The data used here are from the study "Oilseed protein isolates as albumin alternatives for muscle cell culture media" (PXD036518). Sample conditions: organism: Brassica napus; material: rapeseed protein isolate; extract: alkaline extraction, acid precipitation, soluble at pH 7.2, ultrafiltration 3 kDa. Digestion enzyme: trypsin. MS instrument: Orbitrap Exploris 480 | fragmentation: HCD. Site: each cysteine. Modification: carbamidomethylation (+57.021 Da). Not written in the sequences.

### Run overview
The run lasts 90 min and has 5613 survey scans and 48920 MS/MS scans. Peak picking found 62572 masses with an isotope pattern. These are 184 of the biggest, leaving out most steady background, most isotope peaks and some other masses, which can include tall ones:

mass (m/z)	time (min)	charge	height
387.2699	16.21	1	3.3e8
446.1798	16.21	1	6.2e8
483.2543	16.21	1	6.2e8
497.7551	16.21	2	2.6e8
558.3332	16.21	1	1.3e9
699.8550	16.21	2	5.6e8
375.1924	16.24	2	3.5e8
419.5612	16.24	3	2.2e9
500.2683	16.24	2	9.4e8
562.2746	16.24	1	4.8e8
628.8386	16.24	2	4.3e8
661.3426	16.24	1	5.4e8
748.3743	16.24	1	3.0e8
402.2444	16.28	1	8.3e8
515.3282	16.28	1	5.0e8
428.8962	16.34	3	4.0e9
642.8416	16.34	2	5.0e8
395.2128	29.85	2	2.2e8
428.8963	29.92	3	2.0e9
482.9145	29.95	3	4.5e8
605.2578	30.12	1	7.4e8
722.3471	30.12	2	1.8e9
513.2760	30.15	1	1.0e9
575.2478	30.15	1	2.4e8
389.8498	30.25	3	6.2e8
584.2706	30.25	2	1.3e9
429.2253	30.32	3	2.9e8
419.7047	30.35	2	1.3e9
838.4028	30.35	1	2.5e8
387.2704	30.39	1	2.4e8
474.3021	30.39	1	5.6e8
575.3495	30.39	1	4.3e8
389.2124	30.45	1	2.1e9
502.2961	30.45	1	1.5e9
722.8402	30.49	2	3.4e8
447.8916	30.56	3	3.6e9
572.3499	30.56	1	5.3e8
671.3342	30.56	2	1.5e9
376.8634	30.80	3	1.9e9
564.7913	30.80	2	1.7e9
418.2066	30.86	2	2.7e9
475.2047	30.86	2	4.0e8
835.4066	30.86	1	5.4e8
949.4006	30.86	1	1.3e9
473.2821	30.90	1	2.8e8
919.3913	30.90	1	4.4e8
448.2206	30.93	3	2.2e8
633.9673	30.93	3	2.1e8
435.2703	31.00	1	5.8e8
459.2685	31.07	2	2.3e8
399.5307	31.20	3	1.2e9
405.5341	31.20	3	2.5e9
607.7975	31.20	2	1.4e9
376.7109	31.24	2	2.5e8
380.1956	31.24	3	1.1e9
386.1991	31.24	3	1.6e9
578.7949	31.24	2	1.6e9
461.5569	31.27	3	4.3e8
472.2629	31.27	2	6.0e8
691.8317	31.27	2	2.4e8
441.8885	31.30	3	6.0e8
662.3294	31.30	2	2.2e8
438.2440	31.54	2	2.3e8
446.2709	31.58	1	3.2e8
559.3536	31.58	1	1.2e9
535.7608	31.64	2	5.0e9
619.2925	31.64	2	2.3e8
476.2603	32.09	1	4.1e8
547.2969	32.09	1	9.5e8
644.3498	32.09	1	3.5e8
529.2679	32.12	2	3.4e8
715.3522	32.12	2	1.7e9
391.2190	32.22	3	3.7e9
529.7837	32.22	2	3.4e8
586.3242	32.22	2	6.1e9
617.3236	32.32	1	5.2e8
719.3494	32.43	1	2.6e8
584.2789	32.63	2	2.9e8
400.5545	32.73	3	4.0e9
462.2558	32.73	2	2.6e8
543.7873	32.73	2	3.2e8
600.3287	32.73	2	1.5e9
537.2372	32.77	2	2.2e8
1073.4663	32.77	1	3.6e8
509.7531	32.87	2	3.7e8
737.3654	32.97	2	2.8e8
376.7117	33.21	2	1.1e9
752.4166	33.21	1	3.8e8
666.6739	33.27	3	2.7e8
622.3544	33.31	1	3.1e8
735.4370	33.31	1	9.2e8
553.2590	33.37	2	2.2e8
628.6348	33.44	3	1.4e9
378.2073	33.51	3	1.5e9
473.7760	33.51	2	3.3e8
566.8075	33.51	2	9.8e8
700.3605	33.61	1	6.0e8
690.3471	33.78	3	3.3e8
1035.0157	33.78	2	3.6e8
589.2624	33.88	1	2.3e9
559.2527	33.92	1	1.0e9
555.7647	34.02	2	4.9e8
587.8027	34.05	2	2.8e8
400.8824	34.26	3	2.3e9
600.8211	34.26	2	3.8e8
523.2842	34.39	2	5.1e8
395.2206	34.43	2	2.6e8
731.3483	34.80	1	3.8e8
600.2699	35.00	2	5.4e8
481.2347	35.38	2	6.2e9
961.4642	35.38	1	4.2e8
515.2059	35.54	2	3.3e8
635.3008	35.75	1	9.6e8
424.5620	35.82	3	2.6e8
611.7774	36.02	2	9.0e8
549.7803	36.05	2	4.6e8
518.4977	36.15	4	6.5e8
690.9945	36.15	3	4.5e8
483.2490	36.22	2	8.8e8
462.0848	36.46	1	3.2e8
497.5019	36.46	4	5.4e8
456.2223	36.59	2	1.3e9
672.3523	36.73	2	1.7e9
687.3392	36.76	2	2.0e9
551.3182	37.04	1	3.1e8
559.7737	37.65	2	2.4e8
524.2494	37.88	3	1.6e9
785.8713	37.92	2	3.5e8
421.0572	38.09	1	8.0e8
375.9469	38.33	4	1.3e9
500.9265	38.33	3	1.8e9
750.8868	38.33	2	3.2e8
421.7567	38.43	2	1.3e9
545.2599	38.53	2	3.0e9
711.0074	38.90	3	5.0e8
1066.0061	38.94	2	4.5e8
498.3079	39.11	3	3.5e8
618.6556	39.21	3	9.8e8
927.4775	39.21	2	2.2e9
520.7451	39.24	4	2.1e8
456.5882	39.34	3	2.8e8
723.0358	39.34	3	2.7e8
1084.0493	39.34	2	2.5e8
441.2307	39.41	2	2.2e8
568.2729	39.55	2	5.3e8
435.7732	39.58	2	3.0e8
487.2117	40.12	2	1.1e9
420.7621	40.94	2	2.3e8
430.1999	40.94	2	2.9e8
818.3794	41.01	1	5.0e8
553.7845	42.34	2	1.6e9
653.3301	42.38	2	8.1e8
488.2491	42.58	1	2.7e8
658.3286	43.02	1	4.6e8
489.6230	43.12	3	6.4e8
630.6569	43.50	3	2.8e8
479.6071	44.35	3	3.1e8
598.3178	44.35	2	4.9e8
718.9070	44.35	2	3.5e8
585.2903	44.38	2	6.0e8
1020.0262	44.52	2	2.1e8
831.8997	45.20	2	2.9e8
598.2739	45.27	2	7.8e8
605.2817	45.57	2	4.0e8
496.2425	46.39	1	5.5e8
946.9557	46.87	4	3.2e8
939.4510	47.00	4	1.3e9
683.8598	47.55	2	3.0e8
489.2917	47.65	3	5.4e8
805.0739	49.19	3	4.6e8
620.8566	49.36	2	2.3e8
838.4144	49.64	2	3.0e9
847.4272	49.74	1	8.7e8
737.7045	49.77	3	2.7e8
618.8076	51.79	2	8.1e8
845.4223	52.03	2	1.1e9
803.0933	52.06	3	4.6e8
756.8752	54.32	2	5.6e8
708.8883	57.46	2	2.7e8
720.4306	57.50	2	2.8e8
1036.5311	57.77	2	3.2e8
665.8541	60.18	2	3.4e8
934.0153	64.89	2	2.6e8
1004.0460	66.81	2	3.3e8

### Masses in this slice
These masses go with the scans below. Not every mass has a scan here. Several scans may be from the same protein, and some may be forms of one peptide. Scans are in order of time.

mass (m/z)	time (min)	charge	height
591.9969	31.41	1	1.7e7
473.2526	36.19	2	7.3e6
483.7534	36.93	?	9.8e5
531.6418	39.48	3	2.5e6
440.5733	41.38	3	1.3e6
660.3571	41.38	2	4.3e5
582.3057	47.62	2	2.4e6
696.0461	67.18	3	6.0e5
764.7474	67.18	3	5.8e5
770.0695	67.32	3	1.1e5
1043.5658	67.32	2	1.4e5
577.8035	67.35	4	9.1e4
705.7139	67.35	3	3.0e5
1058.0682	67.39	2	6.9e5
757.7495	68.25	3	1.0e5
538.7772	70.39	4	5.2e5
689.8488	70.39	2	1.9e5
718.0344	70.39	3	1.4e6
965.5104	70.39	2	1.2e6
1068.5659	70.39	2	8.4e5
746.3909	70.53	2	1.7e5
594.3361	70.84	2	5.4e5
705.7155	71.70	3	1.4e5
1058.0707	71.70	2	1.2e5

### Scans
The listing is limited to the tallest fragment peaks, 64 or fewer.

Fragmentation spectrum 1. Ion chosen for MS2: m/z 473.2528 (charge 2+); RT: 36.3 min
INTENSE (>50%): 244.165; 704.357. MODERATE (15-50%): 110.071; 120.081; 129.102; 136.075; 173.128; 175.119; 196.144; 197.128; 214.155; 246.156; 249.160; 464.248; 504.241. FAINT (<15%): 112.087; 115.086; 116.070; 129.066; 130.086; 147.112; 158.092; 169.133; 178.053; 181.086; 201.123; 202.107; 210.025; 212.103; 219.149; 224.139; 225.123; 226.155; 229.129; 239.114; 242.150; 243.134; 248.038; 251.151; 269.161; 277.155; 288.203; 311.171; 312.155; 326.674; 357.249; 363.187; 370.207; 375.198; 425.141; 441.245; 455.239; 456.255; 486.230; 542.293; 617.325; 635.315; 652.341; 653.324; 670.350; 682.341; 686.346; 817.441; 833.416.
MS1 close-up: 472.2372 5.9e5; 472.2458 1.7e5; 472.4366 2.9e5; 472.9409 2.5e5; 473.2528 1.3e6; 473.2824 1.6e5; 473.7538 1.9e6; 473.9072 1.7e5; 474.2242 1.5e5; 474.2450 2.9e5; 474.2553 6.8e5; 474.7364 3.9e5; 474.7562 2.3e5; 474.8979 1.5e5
Rank 1: QISLEEAR
Probability correct: 99%
From: Cruciferin CRU1 (CRU1, P33525) (or a close relative)
Fragment annotation: y6 (704.36); y4 (504.24); a2 (214.16); precursor-H2O^2 (464.25); y2 (246.16); y1 (175.12); y5 (617.33); y3 (375.20); b2-H2O (224.14); y7 (817.44); b2 (242.15); y1-NH3 (158.09); b2-NH3 (225.12); b3-NH3 (312.16); y4-H2O (486.23); b3-H2O (311.17); y2-NH3 (229.13); y6-H2O (686.35); immonium R-NH3 (112.09); b6-H2O (682.34)

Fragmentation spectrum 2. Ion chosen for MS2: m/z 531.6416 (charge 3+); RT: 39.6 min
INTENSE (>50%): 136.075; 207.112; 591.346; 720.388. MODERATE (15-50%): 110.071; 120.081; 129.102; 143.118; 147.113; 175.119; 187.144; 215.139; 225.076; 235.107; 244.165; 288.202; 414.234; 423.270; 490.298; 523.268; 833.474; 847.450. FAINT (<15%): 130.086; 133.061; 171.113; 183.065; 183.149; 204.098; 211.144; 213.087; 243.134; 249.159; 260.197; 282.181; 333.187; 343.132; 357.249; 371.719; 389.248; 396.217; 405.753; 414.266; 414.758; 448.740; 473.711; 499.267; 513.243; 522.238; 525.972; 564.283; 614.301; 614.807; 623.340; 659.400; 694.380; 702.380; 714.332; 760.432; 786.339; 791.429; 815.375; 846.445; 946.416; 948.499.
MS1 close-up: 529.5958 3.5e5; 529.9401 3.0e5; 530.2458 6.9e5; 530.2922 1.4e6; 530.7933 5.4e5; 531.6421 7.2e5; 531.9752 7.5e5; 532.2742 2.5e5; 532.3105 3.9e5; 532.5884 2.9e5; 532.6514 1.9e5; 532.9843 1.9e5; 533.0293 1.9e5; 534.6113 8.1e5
Rank 1: RIKFNTLETTLTR
Probability correct: 99%
From: Cruciferin CRU1 (CRU1, P33525)
Fragment annotation: y6 (720.39); y5 (591.35); y1 (175.12); immonium F (120.08); y7 (833.47); y4 (490.30); y6-H2O (702.38); b5 (659.40); b6-H2O^2 (371.72); precursor-NH3^3 (525.97); y3 (389.25)

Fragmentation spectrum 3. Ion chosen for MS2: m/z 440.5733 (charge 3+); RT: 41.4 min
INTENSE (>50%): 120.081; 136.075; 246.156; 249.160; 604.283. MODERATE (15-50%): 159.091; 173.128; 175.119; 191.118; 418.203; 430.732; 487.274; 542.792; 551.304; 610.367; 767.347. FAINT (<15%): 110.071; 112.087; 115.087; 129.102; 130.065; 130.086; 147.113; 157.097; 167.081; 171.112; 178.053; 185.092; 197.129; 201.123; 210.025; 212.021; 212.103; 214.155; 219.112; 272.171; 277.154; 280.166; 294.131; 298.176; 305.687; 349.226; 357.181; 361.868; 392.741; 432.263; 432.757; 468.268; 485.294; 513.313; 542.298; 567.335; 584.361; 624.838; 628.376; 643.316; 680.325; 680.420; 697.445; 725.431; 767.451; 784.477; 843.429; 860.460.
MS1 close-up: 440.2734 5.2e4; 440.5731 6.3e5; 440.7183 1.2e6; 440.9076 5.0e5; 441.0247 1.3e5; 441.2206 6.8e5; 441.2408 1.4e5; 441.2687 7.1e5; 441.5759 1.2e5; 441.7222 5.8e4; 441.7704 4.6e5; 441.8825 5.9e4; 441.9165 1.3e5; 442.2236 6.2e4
Rank 1: AFQISLEEARR
Probability correct: 99%
From: Cruciferin CRU1 (CRU1, P33525)
Fragment annotation: immonium F (120.08); a2 (191.12); y9^2 (551.30); y8^2 (487.27); y7^2 (430.73); y9-NH3^2 (542.79); y1 (175.12); y9-H2O^2 (542.30); immonium R-NH3 (112.09); b2 (219.11); y7 (860.46); y7-NH3 (843.43); y5-NH3 (643.32); y10^2 (624.84)

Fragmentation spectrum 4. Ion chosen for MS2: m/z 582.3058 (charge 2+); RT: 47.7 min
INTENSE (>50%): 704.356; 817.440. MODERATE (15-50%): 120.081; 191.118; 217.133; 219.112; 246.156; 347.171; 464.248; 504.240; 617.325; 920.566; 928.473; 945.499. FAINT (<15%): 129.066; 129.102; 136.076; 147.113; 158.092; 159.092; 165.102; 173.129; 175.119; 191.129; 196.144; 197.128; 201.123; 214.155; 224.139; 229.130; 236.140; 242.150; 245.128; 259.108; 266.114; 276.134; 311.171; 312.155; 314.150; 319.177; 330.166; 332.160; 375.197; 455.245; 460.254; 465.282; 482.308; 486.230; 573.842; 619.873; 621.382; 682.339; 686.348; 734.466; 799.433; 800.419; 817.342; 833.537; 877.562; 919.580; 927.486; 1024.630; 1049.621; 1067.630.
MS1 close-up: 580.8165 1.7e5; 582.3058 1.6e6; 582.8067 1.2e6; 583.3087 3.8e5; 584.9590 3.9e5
Against scan 3, the neutral mass is about 156.10 Da lighter. Recurring here: that scan's b2 and y1. Moved by the same mass: scan 3's y7 to 704.36 (y6 here).
Rank 1: AFQISLEEAR
Probability correct: 99%
From: Cruciferin CRU1 (CRU1, P33525)
Fragment annotation: y6 (704.36); y7 (817.44); a2 (191.12); immonium F (120.08); y8 (945.50); b3 (347.17); b2 (219.11); y8-H2O^2 (464.25); y4 (504.24); y5 (617.33); y8-NH3 (928.47); y2 (246.16); int(FQ) (276.13); y1 (175.12); y3 (375.20); int(QI-CO) (214.16); int(IS) (201.12); int(IS-CO) (173.13); int(QI) (242.15); y1-NH3 (158.09); y8-H2O (927.49); y7-H2O (799.43); y6-H2O (686.35); y7-NH3 (800.42); y4-H2O (486.23); int(SLE-H2O) (312.16); int(SLE) (330.17); a3 (319.18); b4 (460.25); y2-NH3 (229.13)

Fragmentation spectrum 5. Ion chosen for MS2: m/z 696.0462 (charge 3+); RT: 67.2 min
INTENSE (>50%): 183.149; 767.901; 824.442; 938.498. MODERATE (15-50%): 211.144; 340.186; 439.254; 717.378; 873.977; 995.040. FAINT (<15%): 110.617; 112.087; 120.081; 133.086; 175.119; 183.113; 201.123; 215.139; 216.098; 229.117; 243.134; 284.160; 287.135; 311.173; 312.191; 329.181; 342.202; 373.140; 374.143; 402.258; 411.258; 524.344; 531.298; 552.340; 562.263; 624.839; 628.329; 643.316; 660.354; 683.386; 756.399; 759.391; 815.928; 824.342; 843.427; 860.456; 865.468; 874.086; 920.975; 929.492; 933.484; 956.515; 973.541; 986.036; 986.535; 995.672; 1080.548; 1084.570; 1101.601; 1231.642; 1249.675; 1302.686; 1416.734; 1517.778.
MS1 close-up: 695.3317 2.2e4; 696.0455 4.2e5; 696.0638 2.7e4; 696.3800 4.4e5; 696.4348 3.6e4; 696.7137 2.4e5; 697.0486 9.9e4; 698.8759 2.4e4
Rank 1: PLEVITNAFQISLEEARR
Probability correct: 50%
Competing matches: PLEVLTNAFQISLEEARR (50%)
I/L variants: identical fragment masses.
From: Cruciferin CRU1 (CRU1, P33525)
Fragment annotation (first sequence): y16^2 (938.50); a2 (183.15); y14^2 (824.44); y13^2 (767.90); y15^2 (873.98); b3 (340.19); b2 (211.14); y17^2 (995.04); b4 (439.25); y12^2 (717.38); y16-H2O^2 (929.49); y1 (175.12); int(LE) (243.13); y7-NH3 (843.43); a4 (411.26); y3 (402.26); y4 (531.30); y9-NH3 (1084.57); b17^2 (956.52); int(EV) (229.12); int(TN) (216.10); int(LEV) (342.20); int(IT) (215.14); immonium F (120.08); y10^2 (624.84); y7 (860.46); int(IS) (201.12); immonium R-NH3 (112.09); y13-NH3^2 (759.39); y15-NH3^2 (865.47); a3 (312.19); y17-NH3^2 (986.54); y8 (973.54); y10-NH3 (1231.64); y6-NH3 (756.40); y13-NH3 (1517.78); y5-NH3 (643.32); int(TNA) (287.14); int(IS-H2O) (183.11); b5 (552.34); a5 (524.34); y9 (1101.60); y11-NH3 (1302.69); int(ITN-H2O) (311.17); int(ITN) (329.18); y17-H2O^2 (986.04); y14-NH3^2 (815.93)

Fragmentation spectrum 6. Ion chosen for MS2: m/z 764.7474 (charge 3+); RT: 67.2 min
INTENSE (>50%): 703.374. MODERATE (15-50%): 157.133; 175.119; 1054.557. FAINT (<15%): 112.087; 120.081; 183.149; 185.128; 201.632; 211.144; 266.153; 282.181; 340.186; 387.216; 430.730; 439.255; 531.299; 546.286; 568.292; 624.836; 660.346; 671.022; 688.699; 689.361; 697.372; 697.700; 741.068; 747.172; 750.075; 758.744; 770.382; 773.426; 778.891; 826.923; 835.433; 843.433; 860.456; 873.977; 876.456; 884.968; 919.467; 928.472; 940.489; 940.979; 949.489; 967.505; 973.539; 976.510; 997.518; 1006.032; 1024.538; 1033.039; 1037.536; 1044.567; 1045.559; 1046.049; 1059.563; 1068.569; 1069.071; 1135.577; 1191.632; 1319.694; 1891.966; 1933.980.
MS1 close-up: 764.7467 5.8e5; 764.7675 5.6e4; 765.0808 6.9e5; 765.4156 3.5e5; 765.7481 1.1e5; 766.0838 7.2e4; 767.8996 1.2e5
Rank 1: ALPLEVITNAFQISLEEARR with a sodium ion in place of a proton (+21.982 Da); the site is not settled
Probability correct: 45%
Competing matches: ALPLEVLTNAFQISLEEARR + a sodium ion in place of a proton (+21.982 Da) (site open) (45%)
I/L variants: identical fragment masses.
From: Cruciferin CRU1 (CRU1, P33525)
Fragment annotation (first sequence): y18^3 (703.37); a2 (157.13); y18^2 (1054.56); y1 (175.12); y18-NH3^2 (1046.05); y16^2 (949.49); int(LP-CO) (183.15); b2 (185.13); y16-NH3^2 (940.98); y3^2 (201.63); int(LP) (211.14); y17^2 (1006.03); b19^2 (1059.56); y4^2 (266.15); y19^3 (741.07); y7 (860.46); precursor-H2O^3 (758.74); y18-H2O^2 (1045.56); y5 (660.35); immonium F (120.08); y17-NH3^2 (997.52); b3 (282.18); b12 (1319.69); y15^2 (873.98); b9 (973.54); y4 (531.30); y6 (773.43); y16-H2O^2 (940.49); y7^2 (430.73); b11 (1191.63); y6^2 (387.22); b10 (1044.57); y10^2 (624.84); y7-NH3 (843.43); immonium R-NH3 (112.09); y17^3 (671.02); b5 (546.29)

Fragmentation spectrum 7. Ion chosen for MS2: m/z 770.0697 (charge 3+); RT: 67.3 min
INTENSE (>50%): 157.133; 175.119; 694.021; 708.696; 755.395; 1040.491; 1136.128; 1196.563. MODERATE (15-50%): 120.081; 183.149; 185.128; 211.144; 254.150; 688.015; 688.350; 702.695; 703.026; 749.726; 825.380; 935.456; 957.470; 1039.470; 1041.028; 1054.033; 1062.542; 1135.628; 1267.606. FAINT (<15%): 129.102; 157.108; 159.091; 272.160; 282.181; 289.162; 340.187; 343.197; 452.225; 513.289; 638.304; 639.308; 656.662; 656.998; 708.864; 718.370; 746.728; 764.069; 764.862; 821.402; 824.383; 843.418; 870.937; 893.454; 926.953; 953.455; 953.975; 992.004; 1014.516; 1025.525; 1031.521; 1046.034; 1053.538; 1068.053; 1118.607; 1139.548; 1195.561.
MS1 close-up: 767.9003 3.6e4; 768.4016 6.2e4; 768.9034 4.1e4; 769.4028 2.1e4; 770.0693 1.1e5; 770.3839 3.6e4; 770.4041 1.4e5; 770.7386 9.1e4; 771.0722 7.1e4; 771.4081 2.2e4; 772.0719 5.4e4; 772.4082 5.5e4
Rank 1: ALPLEVITNAFQISLEEARR with a calcium ion in place of two protons (+37.947 Da); the site is not settled
Probability correct: 20%
Competing matches: ALPLEVLTNAFQISLEEARR with a calcium ion in place of two protons (+37.947 Da); the site is not settled (20%)
I/L variants: identical fragment masses.
From: Cruciferin CRU1 (CRU1, P33525), if the peptide is right
Fragment annotation (first sequence): a2 (157.13); y18^3 (708.70); y1 (175.12); y18^2 (1062.54); b2 (185.13); immonium F (120.08); y16^2 (957.47); y18-NH3^2 (1054.03); y9 (1139.55); int(PLE) (340.19); precursor-H2O^3 (764.07); b3 (282.18); y18-H2O^2 (1053.54); y14^2 (843.42); y4-H2O (513.29); y1-H2O (157.11)

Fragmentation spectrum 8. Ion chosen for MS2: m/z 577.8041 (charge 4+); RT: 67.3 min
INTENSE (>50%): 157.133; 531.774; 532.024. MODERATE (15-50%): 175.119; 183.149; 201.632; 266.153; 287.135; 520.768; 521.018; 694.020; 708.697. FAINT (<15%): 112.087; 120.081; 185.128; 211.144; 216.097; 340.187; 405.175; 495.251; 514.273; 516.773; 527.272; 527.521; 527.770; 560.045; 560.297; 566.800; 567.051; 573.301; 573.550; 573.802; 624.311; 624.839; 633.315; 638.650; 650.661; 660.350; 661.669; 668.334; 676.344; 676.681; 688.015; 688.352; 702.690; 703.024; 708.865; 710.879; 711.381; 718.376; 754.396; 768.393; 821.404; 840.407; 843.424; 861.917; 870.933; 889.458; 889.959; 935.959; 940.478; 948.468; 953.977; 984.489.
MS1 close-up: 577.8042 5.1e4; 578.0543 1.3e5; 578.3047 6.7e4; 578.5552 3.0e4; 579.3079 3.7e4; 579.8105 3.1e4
Rank 1: ALPLEVITNAFQISLEEARR and a calcium ion in place of two protons (+37.947 Da), position not fixed by the fragments
Probability correct: 20%
Competing matches: ALPLEVLTNAFQISLEEARR with a calcium ion in place of two protons (+37.947 Da); the site is not settled (20%)
I/L variants: identical fragment masses.
From: Cruciferin CRU1 (CRU1, P33525), if the peptide is right
Fragment annotation (first sequence): y18^4 isotope (532.02); y18^4 (531.77); a2 (157.13); y3^2 (201.63); y18^3 (708.70); y1 (175.12); int(TNA) (287.14); y4^2 (266.15); b2 (185.13); y19^4 isotope (560.30); precursor-NH3^4 isotope (573.80); precursor-NH3^4 (573.55); y17^3 isotope (676.68); y17^3 (676.34); y16^3 (638.65); y19^4 (560.05); y12-NH3^2 (708.87); precursor-H2O^4 (573.30); y10^2 (624.84); y4-NH3 (514.27); immonium F (120.08); immonium R-NH3 (112.09); y16-H2O^2 (948.47); y7-NH3 (843.42)

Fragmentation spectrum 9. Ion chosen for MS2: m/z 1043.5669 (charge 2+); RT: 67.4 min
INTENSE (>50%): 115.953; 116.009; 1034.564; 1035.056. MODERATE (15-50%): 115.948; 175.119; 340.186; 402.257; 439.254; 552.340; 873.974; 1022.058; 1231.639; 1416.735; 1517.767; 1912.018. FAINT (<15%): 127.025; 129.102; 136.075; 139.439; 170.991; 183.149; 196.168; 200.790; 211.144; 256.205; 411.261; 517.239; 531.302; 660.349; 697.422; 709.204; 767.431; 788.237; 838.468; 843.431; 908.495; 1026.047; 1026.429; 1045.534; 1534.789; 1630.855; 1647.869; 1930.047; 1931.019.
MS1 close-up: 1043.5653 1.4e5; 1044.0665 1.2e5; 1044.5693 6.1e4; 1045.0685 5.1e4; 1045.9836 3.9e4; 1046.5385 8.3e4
Rank 1: PLEVITNAFQISLEEARR
Probability correct: 50%
Competing matches: PLEVLTNAFQISLEEARR (50%)
I/L variants: identical fragment masses.
From: Cruciferin CRU1 (CRU1, P33525)
Fragment annotation (first sequence): precursor-NH3^2 (1035.06); precursor-H2O^2 (1034.56); y1 (175.12); b3 (340.19); y15^2 (873.97); b4 (439.25); b17 (1912.02); y3 (402.26); y13-NH3 (1517.77); y10-NH3 (1231.64); y12-NH3 (1416.74); b5 (552.34); b2 (211.14); a4 (411.26); y14-NH3 (1630.86); y13 (1534.79); a2 (183.15); b8 (838.47); y7-NH3 (843.43); y5 (660.35); y14 (1647.87); y4 (531.30); b7 (767.43)

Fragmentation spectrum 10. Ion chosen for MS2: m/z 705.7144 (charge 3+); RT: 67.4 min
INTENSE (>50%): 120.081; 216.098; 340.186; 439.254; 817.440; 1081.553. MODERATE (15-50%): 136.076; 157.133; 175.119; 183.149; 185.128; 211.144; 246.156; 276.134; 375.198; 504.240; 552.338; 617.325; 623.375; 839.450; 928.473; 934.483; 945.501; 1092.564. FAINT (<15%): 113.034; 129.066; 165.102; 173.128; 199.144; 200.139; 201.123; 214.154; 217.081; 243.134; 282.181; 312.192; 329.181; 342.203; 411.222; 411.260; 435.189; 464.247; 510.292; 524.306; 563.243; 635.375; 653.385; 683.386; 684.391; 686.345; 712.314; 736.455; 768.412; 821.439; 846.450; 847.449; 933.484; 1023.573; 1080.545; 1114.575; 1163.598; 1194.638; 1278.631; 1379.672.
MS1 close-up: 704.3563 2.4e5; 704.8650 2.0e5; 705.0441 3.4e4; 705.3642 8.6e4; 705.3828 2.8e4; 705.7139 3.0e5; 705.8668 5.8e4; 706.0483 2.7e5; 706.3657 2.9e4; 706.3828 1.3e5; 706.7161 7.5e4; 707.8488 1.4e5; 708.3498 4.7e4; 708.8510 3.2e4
Rank 1: ALPLEVITN[Deamidated]AFQISLEEAR
Probability correct: 50%
Competing matches: ALPLEVLTN[Deamidated]AFQISLEEAR (50%)
I/L variants: identical fragment masses.
From: Cruciferin CRU1 (CRU1, P33525)
Fragment annotation (first sequence): immonium F (120.08); y7 (817.44); int(PLE) (340.19); int(PLEV) (439.25); y4 (504.24); a2 (157.13); y8 (945.50); y5 (617.33); y2 (246.16); int(FQ) (276.13); int(PLEVI) (552.34); y1 (175.12); y8-NH3 (928.47); int(LP) (211.14); b6 (623.38); y3 (375.20); int(LP-CO) (183.15); y9 (1092.56); b2 (185.13); int(QIS) (329.18); y12 (1379.67); y11 (1278.63); b3 (282.18); int(PLEVIT) (653.39); int(IS) (201.12); int(IS-CO) (173.13); b5 (524.31); int(TN[Deamidated]) (217.08); y6-H2O (686.35); b7 (736.46); y8-H2O^2 (464.25); int(LE) (243.13); y10 (1163.60); b10 (1023.57); int(TN[Deamidated]AF) (435.19); int(LEV) (342.20)

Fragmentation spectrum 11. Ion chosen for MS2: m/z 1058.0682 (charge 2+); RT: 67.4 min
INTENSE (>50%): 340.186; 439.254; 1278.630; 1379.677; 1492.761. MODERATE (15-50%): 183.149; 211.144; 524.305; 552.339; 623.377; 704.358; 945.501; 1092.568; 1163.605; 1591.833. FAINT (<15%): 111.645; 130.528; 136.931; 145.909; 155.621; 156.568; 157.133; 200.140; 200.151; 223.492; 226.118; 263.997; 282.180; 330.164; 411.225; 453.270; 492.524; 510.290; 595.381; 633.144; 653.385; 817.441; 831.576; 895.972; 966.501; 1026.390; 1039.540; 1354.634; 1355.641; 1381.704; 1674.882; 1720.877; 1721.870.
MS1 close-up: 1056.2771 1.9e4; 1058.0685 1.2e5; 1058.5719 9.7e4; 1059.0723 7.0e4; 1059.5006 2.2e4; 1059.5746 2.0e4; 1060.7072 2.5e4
Rank 1: ALPLEVITN[Deamidated]AFQISLEEAR
Probability correct: 50%
Competing matches: ALPLEVLTN[Deamidated]AFQISLEEAR (50%)
I/L variants: identical fragment masses.
From: Cruciferin CRU1 (CRU1, P33525)
Fragment annotation (first sequence): y12 (1379.68); int(PLE) (340.19); y13 (1492.76); y11 (1278.63); int(PLEV) (439.25); int(LP) (211.14); b6 (623.38); y14 (1591.83); y10 (1163.61); y6 (704.36); int(PLEVI) (552.34); int(LP-CO) (183.15); y9 (1092.57); y8 (945.50); b5 (524.31); b3 (282.18); y15 isotope (1721.87); y7 (817.44); a2 (157.13); a6 (595.38); y15 (1720.88); int(PLEVIT) (653.39); int(ITN[Deamidated]) (330.16); int(LPLE) (453.27)

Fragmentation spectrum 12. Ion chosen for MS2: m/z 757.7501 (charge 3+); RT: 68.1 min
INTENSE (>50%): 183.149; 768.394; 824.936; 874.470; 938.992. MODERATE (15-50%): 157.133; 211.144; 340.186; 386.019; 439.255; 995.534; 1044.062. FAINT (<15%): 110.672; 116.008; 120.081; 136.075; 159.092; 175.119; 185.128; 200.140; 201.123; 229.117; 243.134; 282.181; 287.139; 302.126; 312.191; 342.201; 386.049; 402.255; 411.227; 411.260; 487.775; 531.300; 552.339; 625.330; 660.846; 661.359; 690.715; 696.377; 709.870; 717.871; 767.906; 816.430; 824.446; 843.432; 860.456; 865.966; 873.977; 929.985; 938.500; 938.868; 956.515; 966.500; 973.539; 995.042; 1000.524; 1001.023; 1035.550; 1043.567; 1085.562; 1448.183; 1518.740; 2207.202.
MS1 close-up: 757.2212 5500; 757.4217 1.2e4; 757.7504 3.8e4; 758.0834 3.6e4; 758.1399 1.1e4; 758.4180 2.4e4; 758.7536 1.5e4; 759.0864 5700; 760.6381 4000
Rank 1: ALPLEVITNAFQ[Deamidated]ISLEEARR
Probability correct: 50%
Competing matches: ALPLEVLTNAFQ[Deamidated]ISLEEARR (50%)
I/L variants: identical fragment masses.
From: Cruciferin CRU1 (CRU1, P33525)
Fragment annotation (first sequence): y16^2 (938.99); y14^2 (824.94); int(LP-CO) (183.15); y15^2 (874.47); y13^2 (768.39); y17^2 (995.53); int(PLE) (340.19); y18^2 (1044.06); int(LP) (211.14); a2 (157.13); int(PLEV) (439.26); y12^2 (717.87); y18^3 (696.38); y16-H2O^2 (929.99); y1 (175.12); b2 (185.13); immonium F (120.08); b3 (282.18); int(PLEVI) (552.34); y11^2 (660.85); y18-NH3^2 (1035.55); y14-NH3^2 (816.43); int(LE) (243.13); int(IS) (201.12); y9-NH3 (1085.56); int(LEV) (342.20); y8-NH3 (956.52); y3 (402.26); y10^2 (625.33); y8 (973.54); int(EV) (229.12); y4 (531.30); y7 (860.46); y7-NH3 (843.43)

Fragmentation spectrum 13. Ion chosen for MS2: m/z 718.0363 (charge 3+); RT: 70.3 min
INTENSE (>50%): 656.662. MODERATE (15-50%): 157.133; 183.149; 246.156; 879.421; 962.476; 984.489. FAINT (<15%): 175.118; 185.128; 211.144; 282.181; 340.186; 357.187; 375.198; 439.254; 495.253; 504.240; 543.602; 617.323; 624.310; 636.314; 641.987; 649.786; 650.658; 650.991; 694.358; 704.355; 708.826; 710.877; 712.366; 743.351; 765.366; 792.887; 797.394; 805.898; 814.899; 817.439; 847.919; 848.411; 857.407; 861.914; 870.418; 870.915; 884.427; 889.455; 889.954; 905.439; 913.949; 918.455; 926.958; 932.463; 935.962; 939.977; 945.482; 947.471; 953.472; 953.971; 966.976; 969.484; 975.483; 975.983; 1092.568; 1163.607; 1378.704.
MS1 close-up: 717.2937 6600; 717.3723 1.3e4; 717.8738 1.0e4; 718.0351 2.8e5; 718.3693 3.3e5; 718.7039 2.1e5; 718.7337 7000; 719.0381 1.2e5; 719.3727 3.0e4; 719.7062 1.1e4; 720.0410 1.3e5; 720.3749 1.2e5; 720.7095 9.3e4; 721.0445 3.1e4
Rank 1: no confident match

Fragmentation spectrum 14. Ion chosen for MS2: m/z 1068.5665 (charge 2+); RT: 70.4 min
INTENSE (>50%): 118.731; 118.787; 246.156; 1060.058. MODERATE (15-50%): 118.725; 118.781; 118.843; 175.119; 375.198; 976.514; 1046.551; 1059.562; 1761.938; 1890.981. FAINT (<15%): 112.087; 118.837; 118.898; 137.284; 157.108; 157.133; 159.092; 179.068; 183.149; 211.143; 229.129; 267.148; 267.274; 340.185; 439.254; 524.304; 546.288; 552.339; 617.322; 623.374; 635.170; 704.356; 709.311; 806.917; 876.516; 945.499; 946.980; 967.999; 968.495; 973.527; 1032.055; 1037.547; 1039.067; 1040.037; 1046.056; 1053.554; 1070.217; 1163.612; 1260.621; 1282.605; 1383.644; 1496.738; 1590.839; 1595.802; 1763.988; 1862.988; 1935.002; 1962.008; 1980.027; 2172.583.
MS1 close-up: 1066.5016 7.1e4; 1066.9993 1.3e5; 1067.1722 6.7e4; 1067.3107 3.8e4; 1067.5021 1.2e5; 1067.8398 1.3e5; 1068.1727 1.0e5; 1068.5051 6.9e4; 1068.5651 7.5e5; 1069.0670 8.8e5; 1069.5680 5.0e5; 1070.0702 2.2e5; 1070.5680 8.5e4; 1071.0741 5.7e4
Rank 1: ALPLEVITNAFQISLEEAR and a sodium ion in place of a proton (+21.982 Da), position not fixed by the fragments
Probability correct: 45%
Competing matches: ALPLEVLTNAFQISLEEAR and a sodium ion in place of a proton (+21.982 Da), position not fixed by the fragments (45%)
I/L variants: identical fragment masses.
From: Cruciferin CRU1 (CRU1, P33525)
Fragment annotation (first sequence): y2 (246.16); precursor-NH3^2 (1060.06); b17 (1890.98); y1 (175.12); precursor-H2O^2 (1059.56); y3 (375.20); b16 (1761.94); y17^2 (976.51); b18 (1962.01); b5 (546.29); y17-NH3^2 isotope (968.50); y14 (1590.84); int(LP-CO) (183.15); a2 (157.13); y10 (1163.61); y6 (704.36); y17-NH3^2 (968.00); y11-NH3 (1260.62); a17 (1862.99); b9 (973.53); int(LP) (211.14); y2-NH3 (229.13); y5 (617.32); y8 (945.50); immonium R-NH3 (112.09); y1-H2O (157.11)

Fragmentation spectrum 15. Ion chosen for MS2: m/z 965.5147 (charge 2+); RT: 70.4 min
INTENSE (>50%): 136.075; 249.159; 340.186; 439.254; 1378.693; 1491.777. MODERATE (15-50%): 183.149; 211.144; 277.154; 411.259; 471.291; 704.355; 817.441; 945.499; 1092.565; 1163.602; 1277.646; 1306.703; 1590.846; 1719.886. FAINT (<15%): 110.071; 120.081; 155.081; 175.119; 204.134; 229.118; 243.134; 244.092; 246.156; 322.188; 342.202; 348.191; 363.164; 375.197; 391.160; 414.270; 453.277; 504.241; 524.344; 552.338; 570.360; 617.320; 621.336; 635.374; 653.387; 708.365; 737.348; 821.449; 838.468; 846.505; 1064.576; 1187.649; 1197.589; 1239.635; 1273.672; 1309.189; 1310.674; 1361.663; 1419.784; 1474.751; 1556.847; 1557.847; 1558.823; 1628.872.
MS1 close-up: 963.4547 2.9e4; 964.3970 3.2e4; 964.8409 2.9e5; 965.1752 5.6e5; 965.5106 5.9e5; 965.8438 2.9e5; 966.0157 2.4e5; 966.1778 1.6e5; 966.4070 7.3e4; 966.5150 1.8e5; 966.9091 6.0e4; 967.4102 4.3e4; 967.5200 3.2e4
Rank 1: PLEVITNAFQISLEEAR
Probability correct: 50%
Competing matches: PLEVLTNAFQISLEEAR (50%)
I/L variants: identical fragment masses.
From: Cruciferin CRU1 (CRU1, P33525)
Fragment annotation (first sequence): y12 (1378.69); b3 (340.19); b4 (439.25); y13 (1491.78); y11 (1277.65); y9 (1092.57); a2 (183.15); b2 (211.14); y10 (1163.60); y6 (704.36); y8 (945.50); y14 (1590.85); a4 (411.26); y7 (817.44); y15 (1719.89); b5 (552.34); a5 (524.34); y2 (246.16); immonium F (120.08); y12-NH3 (1361.66); b8 (838.47); y4 (504.24); int(LEV) (342.20); y13-NH3 (1474.75); y1 (175.12); int(EV) (229.12); b6 (653.39); y3 (375.20); y5 (617.32); b6-H2O (635.37); int(LE) (243.13)

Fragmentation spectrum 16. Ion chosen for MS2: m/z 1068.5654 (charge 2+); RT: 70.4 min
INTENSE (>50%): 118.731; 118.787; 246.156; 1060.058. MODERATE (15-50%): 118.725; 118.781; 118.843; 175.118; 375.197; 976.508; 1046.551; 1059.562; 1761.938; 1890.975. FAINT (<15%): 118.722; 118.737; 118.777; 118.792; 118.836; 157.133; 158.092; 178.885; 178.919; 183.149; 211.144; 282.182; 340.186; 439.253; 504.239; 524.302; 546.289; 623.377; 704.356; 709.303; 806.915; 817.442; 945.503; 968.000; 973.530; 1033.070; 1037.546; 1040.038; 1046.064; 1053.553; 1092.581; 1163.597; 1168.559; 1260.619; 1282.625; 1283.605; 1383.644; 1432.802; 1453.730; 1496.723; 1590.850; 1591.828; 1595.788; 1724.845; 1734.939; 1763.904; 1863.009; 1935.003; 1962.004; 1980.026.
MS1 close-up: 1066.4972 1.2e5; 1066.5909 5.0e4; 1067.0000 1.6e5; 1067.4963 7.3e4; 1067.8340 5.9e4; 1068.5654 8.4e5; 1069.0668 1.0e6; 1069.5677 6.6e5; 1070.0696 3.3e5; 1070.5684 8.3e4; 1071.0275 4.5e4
Rank 1: ALPLEVITNAFQISLEEAR and a sodium ion in place of a proton (+21.982 Da), position not fixed by the fragments
Probability correct: 45%
Competing matches: ALPLEVLTNAFQISLEEAR with a sodium ion in place of a proton (+21.982 Da) (unlocalised) (45%)
I/L variants: identical fragment masses.
From: Cruciferin CRU1 (CRU1, P33525)
Fragment annotation (first sequence): y2 (246.16); precursor-NH3^2 (1060.06); y1 (175.12); precursor-H2O^2 (1059.56); b17 (1890.98); y3 (375.20); y17^2 (976.51); b16 (1761.94); b18 (1962.00); b5 (546.29); y17-NH3^2 (968.00); y14 (1590.85); a2 (157.13); int(LP) (211.14); int(LP-CO) (183.15); y10 (1163.60); b9 (973.53); y17-NH3 (1935.00); y6 (704.36); y1-NH3 (158.09); b3 (282.18); y9 (1092.58); y8 (945.50); y11-NH3 (1260.62); y7 (817.44); y15-NH3 (1724.85); y4 (504.24)

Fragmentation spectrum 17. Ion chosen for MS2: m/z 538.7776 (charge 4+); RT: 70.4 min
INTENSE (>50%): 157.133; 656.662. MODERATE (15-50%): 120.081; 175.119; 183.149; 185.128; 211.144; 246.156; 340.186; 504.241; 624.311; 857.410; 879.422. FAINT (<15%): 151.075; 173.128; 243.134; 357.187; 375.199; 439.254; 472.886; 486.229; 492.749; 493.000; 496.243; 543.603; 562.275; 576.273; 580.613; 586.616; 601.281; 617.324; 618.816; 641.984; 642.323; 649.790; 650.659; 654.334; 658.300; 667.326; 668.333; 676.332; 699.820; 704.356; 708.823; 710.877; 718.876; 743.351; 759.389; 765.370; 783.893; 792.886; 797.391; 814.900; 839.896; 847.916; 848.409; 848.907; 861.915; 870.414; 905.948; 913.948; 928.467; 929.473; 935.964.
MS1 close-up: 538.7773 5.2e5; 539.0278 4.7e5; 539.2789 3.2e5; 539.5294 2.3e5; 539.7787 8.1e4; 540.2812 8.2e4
Rank 1: not identified

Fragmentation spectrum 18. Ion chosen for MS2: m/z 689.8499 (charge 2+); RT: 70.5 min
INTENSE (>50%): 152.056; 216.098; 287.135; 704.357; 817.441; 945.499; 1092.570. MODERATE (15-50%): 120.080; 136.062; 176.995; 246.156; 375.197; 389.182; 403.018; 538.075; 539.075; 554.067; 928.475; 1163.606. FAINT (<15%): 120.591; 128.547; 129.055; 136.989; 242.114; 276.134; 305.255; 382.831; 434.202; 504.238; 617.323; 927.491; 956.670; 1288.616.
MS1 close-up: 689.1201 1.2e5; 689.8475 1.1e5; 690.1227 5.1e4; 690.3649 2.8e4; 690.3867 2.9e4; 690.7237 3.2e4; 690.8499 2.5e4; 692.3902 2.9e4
Compared with scan 4, this peptide measures about 215.09 Da heavier. The peaks in common include that scan's y2, y3, y4, y5, y6, y7 and y8. Moved by the same mass: that scan's b2 to 434.20 (b4 here).
Rank 1: TNAFQISLEEAR
Probability correct: 99%
From: Cruciferin CRU1 (CRU1, P33525)
Fragment annotation: b2 (216.10); y6 (704.36); y7 (817.44); y8 (945.50); b3 (287.14); y9 (1092.57); y10 (1163.61); y8-NH3 (928.48); immonium F (120.08); y3 (375.20); y2 (246.16); y5 (617.32); y8-H2O (927.49); y4 (504.24); int(FQ) (276.13); b4 (434.20)

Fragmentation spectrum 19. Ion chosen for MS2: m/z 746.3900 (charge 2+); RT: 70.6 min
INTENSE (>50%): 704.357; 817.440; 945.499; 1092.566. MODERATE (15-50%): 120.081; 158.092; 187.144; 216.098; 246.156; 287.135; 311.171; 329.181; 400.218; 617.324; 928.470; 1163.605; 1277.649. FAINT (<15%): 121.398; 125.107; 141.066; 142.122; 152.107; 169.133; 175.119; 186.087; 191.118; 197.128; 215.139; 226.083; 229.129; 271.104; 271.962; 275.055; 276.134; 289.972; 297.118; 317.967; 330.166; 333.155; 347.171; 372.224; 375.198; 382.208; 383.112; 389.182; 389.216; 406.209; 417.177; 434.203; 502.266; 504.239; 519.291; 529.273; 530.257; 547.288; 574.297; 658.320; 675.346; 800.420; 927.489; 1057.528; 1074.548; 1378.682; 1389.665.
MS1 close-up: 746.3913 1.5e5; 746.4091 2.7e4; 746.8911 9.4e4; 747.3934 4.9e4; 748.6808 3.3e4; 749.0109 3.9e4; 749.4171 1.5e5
Rank 1: ITNAFQISLEEAR
Probability correct: 50%
Competing matches: LTNAFQISLEEAR (50%)
I/L variants: identical fragment masses.
From: Cruciferin CRU1 (CRU1, P33525)
Fragment annotation (first sequence): y9 (1092.57); y8 (945.50); y6 (704.36); y7 (817.44); y11 (1277.65); y10 (1163.61); b3 (329.18); b3-H2O (311.17); y2 (246.16); immonium F (120.08); int(TNA) (287.14); b4 (400.22); a2 (187.14); y1-NH3 (158.09); y8-NH3 (928.47); y5 (617.32); int(TN) (216.10); int(NA) (186.09); b2 (215.14); y1 (175.12); int(NAF) (333.16); b2-H2O (197.13); int(FQ) (276.13); y3 (375.20); y4 (504.24); a4 (372.22); y12 (1378.68); y8-H2O (927.49); b5 (547.29); int(TNAF) (434.20); b4-H2O (382.21); int(SLE) (330.17); int(AFQ) (347.17); b6 (675.35); y2-NH3 (229.13); int(FQI) (389.22); b5-H2O (529.27); a5 (519.29); b6-NH3 (658.32); y9-H2O (1074.55); y7-NH3 (800.42); b5-NH3 (530.26)

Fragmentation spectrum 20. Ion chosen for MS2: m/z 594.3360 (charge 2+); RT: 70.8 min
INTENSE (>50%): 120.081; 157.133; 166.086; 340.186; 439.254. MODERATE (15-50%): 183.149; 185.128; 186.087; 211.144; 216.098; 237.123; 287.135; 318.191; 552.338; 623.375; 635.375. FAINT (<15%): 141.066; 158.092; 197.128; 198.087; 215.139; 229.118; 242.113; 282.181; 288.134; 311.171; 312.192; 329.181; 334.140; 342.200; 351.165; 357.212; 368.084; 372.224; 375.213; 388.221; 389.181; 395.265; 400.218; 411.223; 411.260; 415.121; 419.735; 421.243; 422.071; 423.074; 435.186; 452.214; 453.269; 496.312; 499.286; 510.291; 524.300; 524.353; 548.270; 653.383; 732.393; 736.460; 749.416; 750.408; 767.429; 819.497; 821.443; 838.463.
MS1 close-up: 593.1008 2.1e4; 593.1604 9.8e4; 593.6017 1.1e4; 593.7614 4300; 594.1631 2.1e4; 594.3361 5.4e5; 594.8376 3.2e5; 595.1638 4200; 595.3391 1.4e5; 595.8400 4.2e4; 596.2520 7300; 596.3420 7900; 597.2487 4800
Rank 1: ALPLEVITNAF
Probability correct: 50%
Competing matches: ALPLEVLTNAF (50%)
I/L variants: identical fragment masses.
From: Cruciferin CRU1 (CRU1, P33525)
Fragment annotation (first sequence): y1 (166.09); immonium F (120.08); int(PLE) (340.19); int(PLEV) (439.25); a2 (157.13); int(PLEVI) (552.34); y2 (237.12); b6 (623.38); b2 (185.13); int(TNA) (287.14); int(ITNA) (400.22); b3 (282.18); int(ITN-H2O) (311.17); int(PLEVIT) (653.38); y4-NH3 (435.19); int(ITN) (329.18); y5-NH3 (548.27); y4 (452.21); int(LEV) (342.20); y3-NH3 (334.14); y3 (351.17); int(LPLE) (453.27); b7 (736.46); b4 (395.27); b8-H2O (819.50)

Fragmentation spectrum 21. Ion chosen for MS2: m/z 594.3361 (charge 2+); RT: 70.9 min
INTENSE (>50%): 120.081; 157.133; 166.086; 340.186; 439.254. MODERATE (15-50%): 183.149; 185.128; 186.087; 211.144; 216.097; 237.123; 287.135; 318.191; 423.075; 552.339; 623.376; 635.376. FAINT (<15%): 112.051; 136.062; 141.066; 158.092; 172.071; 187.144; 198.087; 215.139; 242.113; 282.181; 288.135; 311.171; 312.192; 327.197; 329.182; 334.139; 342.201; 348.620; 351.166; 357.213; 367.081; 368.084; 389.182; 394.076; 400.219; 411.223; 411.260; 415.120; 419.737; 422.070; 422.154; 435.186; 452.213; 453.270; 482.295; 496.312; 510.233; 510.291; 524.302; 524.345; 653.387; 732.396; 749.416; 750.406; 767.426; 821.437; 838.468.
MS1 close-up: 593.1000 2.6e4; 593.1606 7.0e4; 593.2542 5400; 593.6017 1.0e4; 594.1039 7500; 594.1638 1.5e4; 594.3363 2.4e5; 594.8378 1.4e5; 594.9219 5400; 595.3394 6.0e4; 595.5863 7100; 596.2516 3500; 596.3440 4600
Rank 1: ALPLEVITNAF
Probability correct: 50%
Competing matches: ALPLEVLTNAF (50%)
I/L variants: identical fragment masses.
From: Cruciferin CRU1 (CRU1, P33525)
Fragment annotation (first sequence): y1 (166.09); immonium F (120.08); int(PLE) (340.19); int(PLEV) (439.25); a2 (157.13); int(PLEVI) (552.34); y2 (237.12); b2 (185.13); b6 (623.38); int(TNA) (287.14); int(ITNA) (400.22); b5 (524.30); int(ITN-H2O) (311.17); int(PLEVIT) (653.39); int(ITN) (329.18); y4-NH3 (435.19); y3 (351.17); y3-NH3 (334.14); int(LPLE) (453.27); b3 (282.18); y4 (452.21); int(LEV) (342.20); a5 (496.31)

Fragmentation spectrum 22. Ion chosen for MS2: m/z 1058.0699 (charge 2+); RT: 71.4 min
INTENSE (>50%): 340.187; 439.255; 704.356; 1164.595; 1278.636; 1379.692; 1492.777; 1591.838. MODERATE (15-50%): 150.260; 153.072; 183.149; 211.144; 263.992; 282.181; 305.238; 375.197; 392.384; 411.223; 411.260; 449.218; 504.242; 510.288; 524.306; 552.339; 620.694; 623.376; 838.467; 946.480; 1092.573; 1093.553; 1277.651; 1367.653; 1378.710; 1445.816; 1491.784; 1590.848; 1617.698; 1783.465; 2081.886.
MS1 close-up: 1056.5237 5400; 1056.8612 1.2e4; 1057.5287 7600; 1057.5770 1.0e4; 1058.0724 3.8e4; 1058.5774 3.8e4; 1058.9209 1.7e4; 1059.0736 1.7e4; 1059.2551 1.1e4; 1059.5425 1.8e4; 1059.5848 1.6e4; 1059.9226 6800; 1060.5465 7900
Rank 1: ALPLEVITNAFQ[Deamidated]ISLEEAR
Probability correct: 50%
Competing matches: ALPLEVLTNAFQ[Deamidated]ISLEEAR (50%)
I/L variants: identical fragment masses.
From: Cruciferin CRU1 (CRU1, P33525)
Fragment annotation (first sequence): int(PLE) (340.19); y12 (1379.69); y13 (1492.78); int(PLEV) (439.26); y10 (1164.60); y11 (1278.64); y14 (1591.84); y6 (704.36); y9 (1093.55); b6 (623.38); int(LP) (211.14); int(LP-CO) (183.15); int(PLEVI) (552.34); y3 (375.20); y8 (946.48); b3 (282.18); b5 (524.31); y4 (504.24)

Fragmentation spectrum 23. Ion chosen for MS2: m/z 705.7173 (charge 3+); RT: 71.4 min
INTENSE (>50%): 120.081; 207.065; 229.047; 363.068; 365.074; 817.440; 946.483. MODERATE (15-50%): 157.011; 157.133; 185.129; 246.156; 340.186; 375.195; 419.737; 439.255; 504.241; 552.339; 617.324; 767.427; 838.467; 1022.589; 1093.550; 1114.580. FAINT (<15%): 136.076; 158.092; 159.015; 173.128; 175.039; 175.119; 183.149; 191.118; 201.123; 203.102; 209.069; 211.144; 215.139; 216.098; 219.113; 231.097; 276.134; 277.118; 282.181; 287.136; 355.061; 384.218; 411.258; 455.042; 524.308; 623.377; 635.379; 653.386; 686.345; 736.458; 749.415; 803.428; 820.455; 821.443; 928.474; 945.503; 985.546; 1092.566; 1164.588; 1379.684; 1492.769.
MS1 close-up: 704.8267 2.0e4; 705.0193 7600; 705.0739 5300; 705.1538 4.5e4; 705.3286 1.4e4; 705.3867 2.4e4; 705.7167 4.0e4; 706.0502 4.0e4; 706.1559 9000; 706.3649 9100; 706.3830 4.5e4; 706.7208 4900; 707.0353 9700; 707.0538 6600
Rank 1: ALPLEVITNAFQ[Deamidated]ISLEEAR
Probability correct: 50%
Competing matches: ALPLEVLTNAFQ[Deamidated]ISLEEAR (50%)
I/L variants: identical fragment masses.
From: Cruciferin CRU1 (CRU1, P33525)
Fragment annotation (first sequence): immonium F (120.08); y7 (817.44); y8 (946.48); y4 (504.24); a2 (157.13); y5 (617.32); int(PLE) (340.19); int(PLEV) (439.26); y2 (246.16); y9 (1093.55); b2 (185.13); int(PLEVI) (552.34); y3 (375.20); b10 (1022.59); b6 (623.38); y1 (175.12); y12 (1379.68); int(FQ[Deamidated]) (277.12); y8-H2O (928.47); int(LP-CO) (183.15); int(LP) (211.14); b5 (524.31); int(IS-CO) (173.13); int(IS) (201.12); b7 (736.46); y10 (1164.59); int(IT) (215.14); y13 (1492.77); y6-H2O (686.35); int(AF-CO) (191.12); int(AF) (219.11); int(TN) (216.10); int(TNA) (287.14); b3 (282.18); int(PLEVIT) (653.39); y1-NH3 (158.09)

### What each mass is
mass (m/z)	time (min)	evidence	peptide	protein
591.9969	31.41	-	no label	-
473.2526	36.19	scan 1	QISLEEAR	CRU1 (or a close relative)
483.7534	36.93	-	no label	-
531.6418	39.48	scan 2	RIKFNTLETTLTR	CRU1
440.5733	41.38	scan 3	AFQISLEEARR	CRU1
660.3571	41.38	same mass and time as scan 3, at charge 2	AFQISLEEARR	CRU1
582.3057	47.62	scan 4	AFQISLEEAR	CRU1
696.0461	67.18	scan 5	PLEVITNAFQISLEEARR (I or L uncertain)	CRU1
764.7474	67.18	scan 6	ALPLEVITNAFQISLEEARR + a sodium ion in place of a proton (+21.982 Da) (site open) (I or L uncertain)	CRU1
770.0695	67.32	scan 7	ALPLEVITNAFQISLEEARR with a calcium ion in place of two protons (+37.947 Da); the site is not settled (only a guess)	CRU1, if the peptide is right
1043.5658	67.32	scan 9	PLEVITNAFQISLEEARR (I or L uncertain)	CRU1
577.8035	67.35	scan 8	ALPLEVITNAFQISLEEARR and a calcium ion in place of two protons (+37.947 Da), position not fixed by the fragments (only a guess)	CRU1, if the peptide is right
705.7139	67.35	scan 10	ALPLEVITN[Deamidated]AFQISLEEAR (I or L uncertain)	CRU1
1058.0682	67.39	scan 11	ALPLEVITN[Deamidated]AFQISLEEAR (I or L uncertain)	CRU1
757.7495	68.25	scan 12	ALPLEVITNAFQ[Deamidated]ISLEEARR (I or L uncertain)	CRU1
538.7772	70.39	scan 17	no label	-
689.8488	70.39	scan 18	TNAFQISLEEAR	CRU1
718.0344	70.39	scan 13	no label	-
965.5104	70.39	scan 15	PLEVITNAFQISLEEAR (I or L uncertain)	CRU1
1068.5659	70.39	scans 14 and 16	ALPLEVITNAFQISLEEAR plus a sodium ion in place of a proton (+21.982 Da), site not determined (I or L uncertain)	CRU1
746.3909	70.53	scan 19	ITNAFQISLEEAR (I or L uncertain)	CRU1
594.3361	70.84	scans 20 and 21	ALPLEVITNAF (I or L uncertain)	CRU1
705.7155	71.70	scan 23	ALPLEVITNAFQ[Deamidated]ISLEEAR (I or L uncertain)	CRU1
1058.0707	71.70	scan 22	ALPLEVITNAFQ[Deamidated]ISLEEAR (I or L uncertain)	CRU1

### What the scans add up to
- Scans 1, 2, 3, 4, 5, 6, 9, 10, 11, 12, 14, 15, 16, 18, 19, 20, 21, 22 and 23: 11 peptides of Cruciferin CRU1 (CRU1, P33525). These scans cover residues 463-494 of its 509 residues. 1 of the peptides could also come from a close relative. Scans 7 and 8 may belong here too.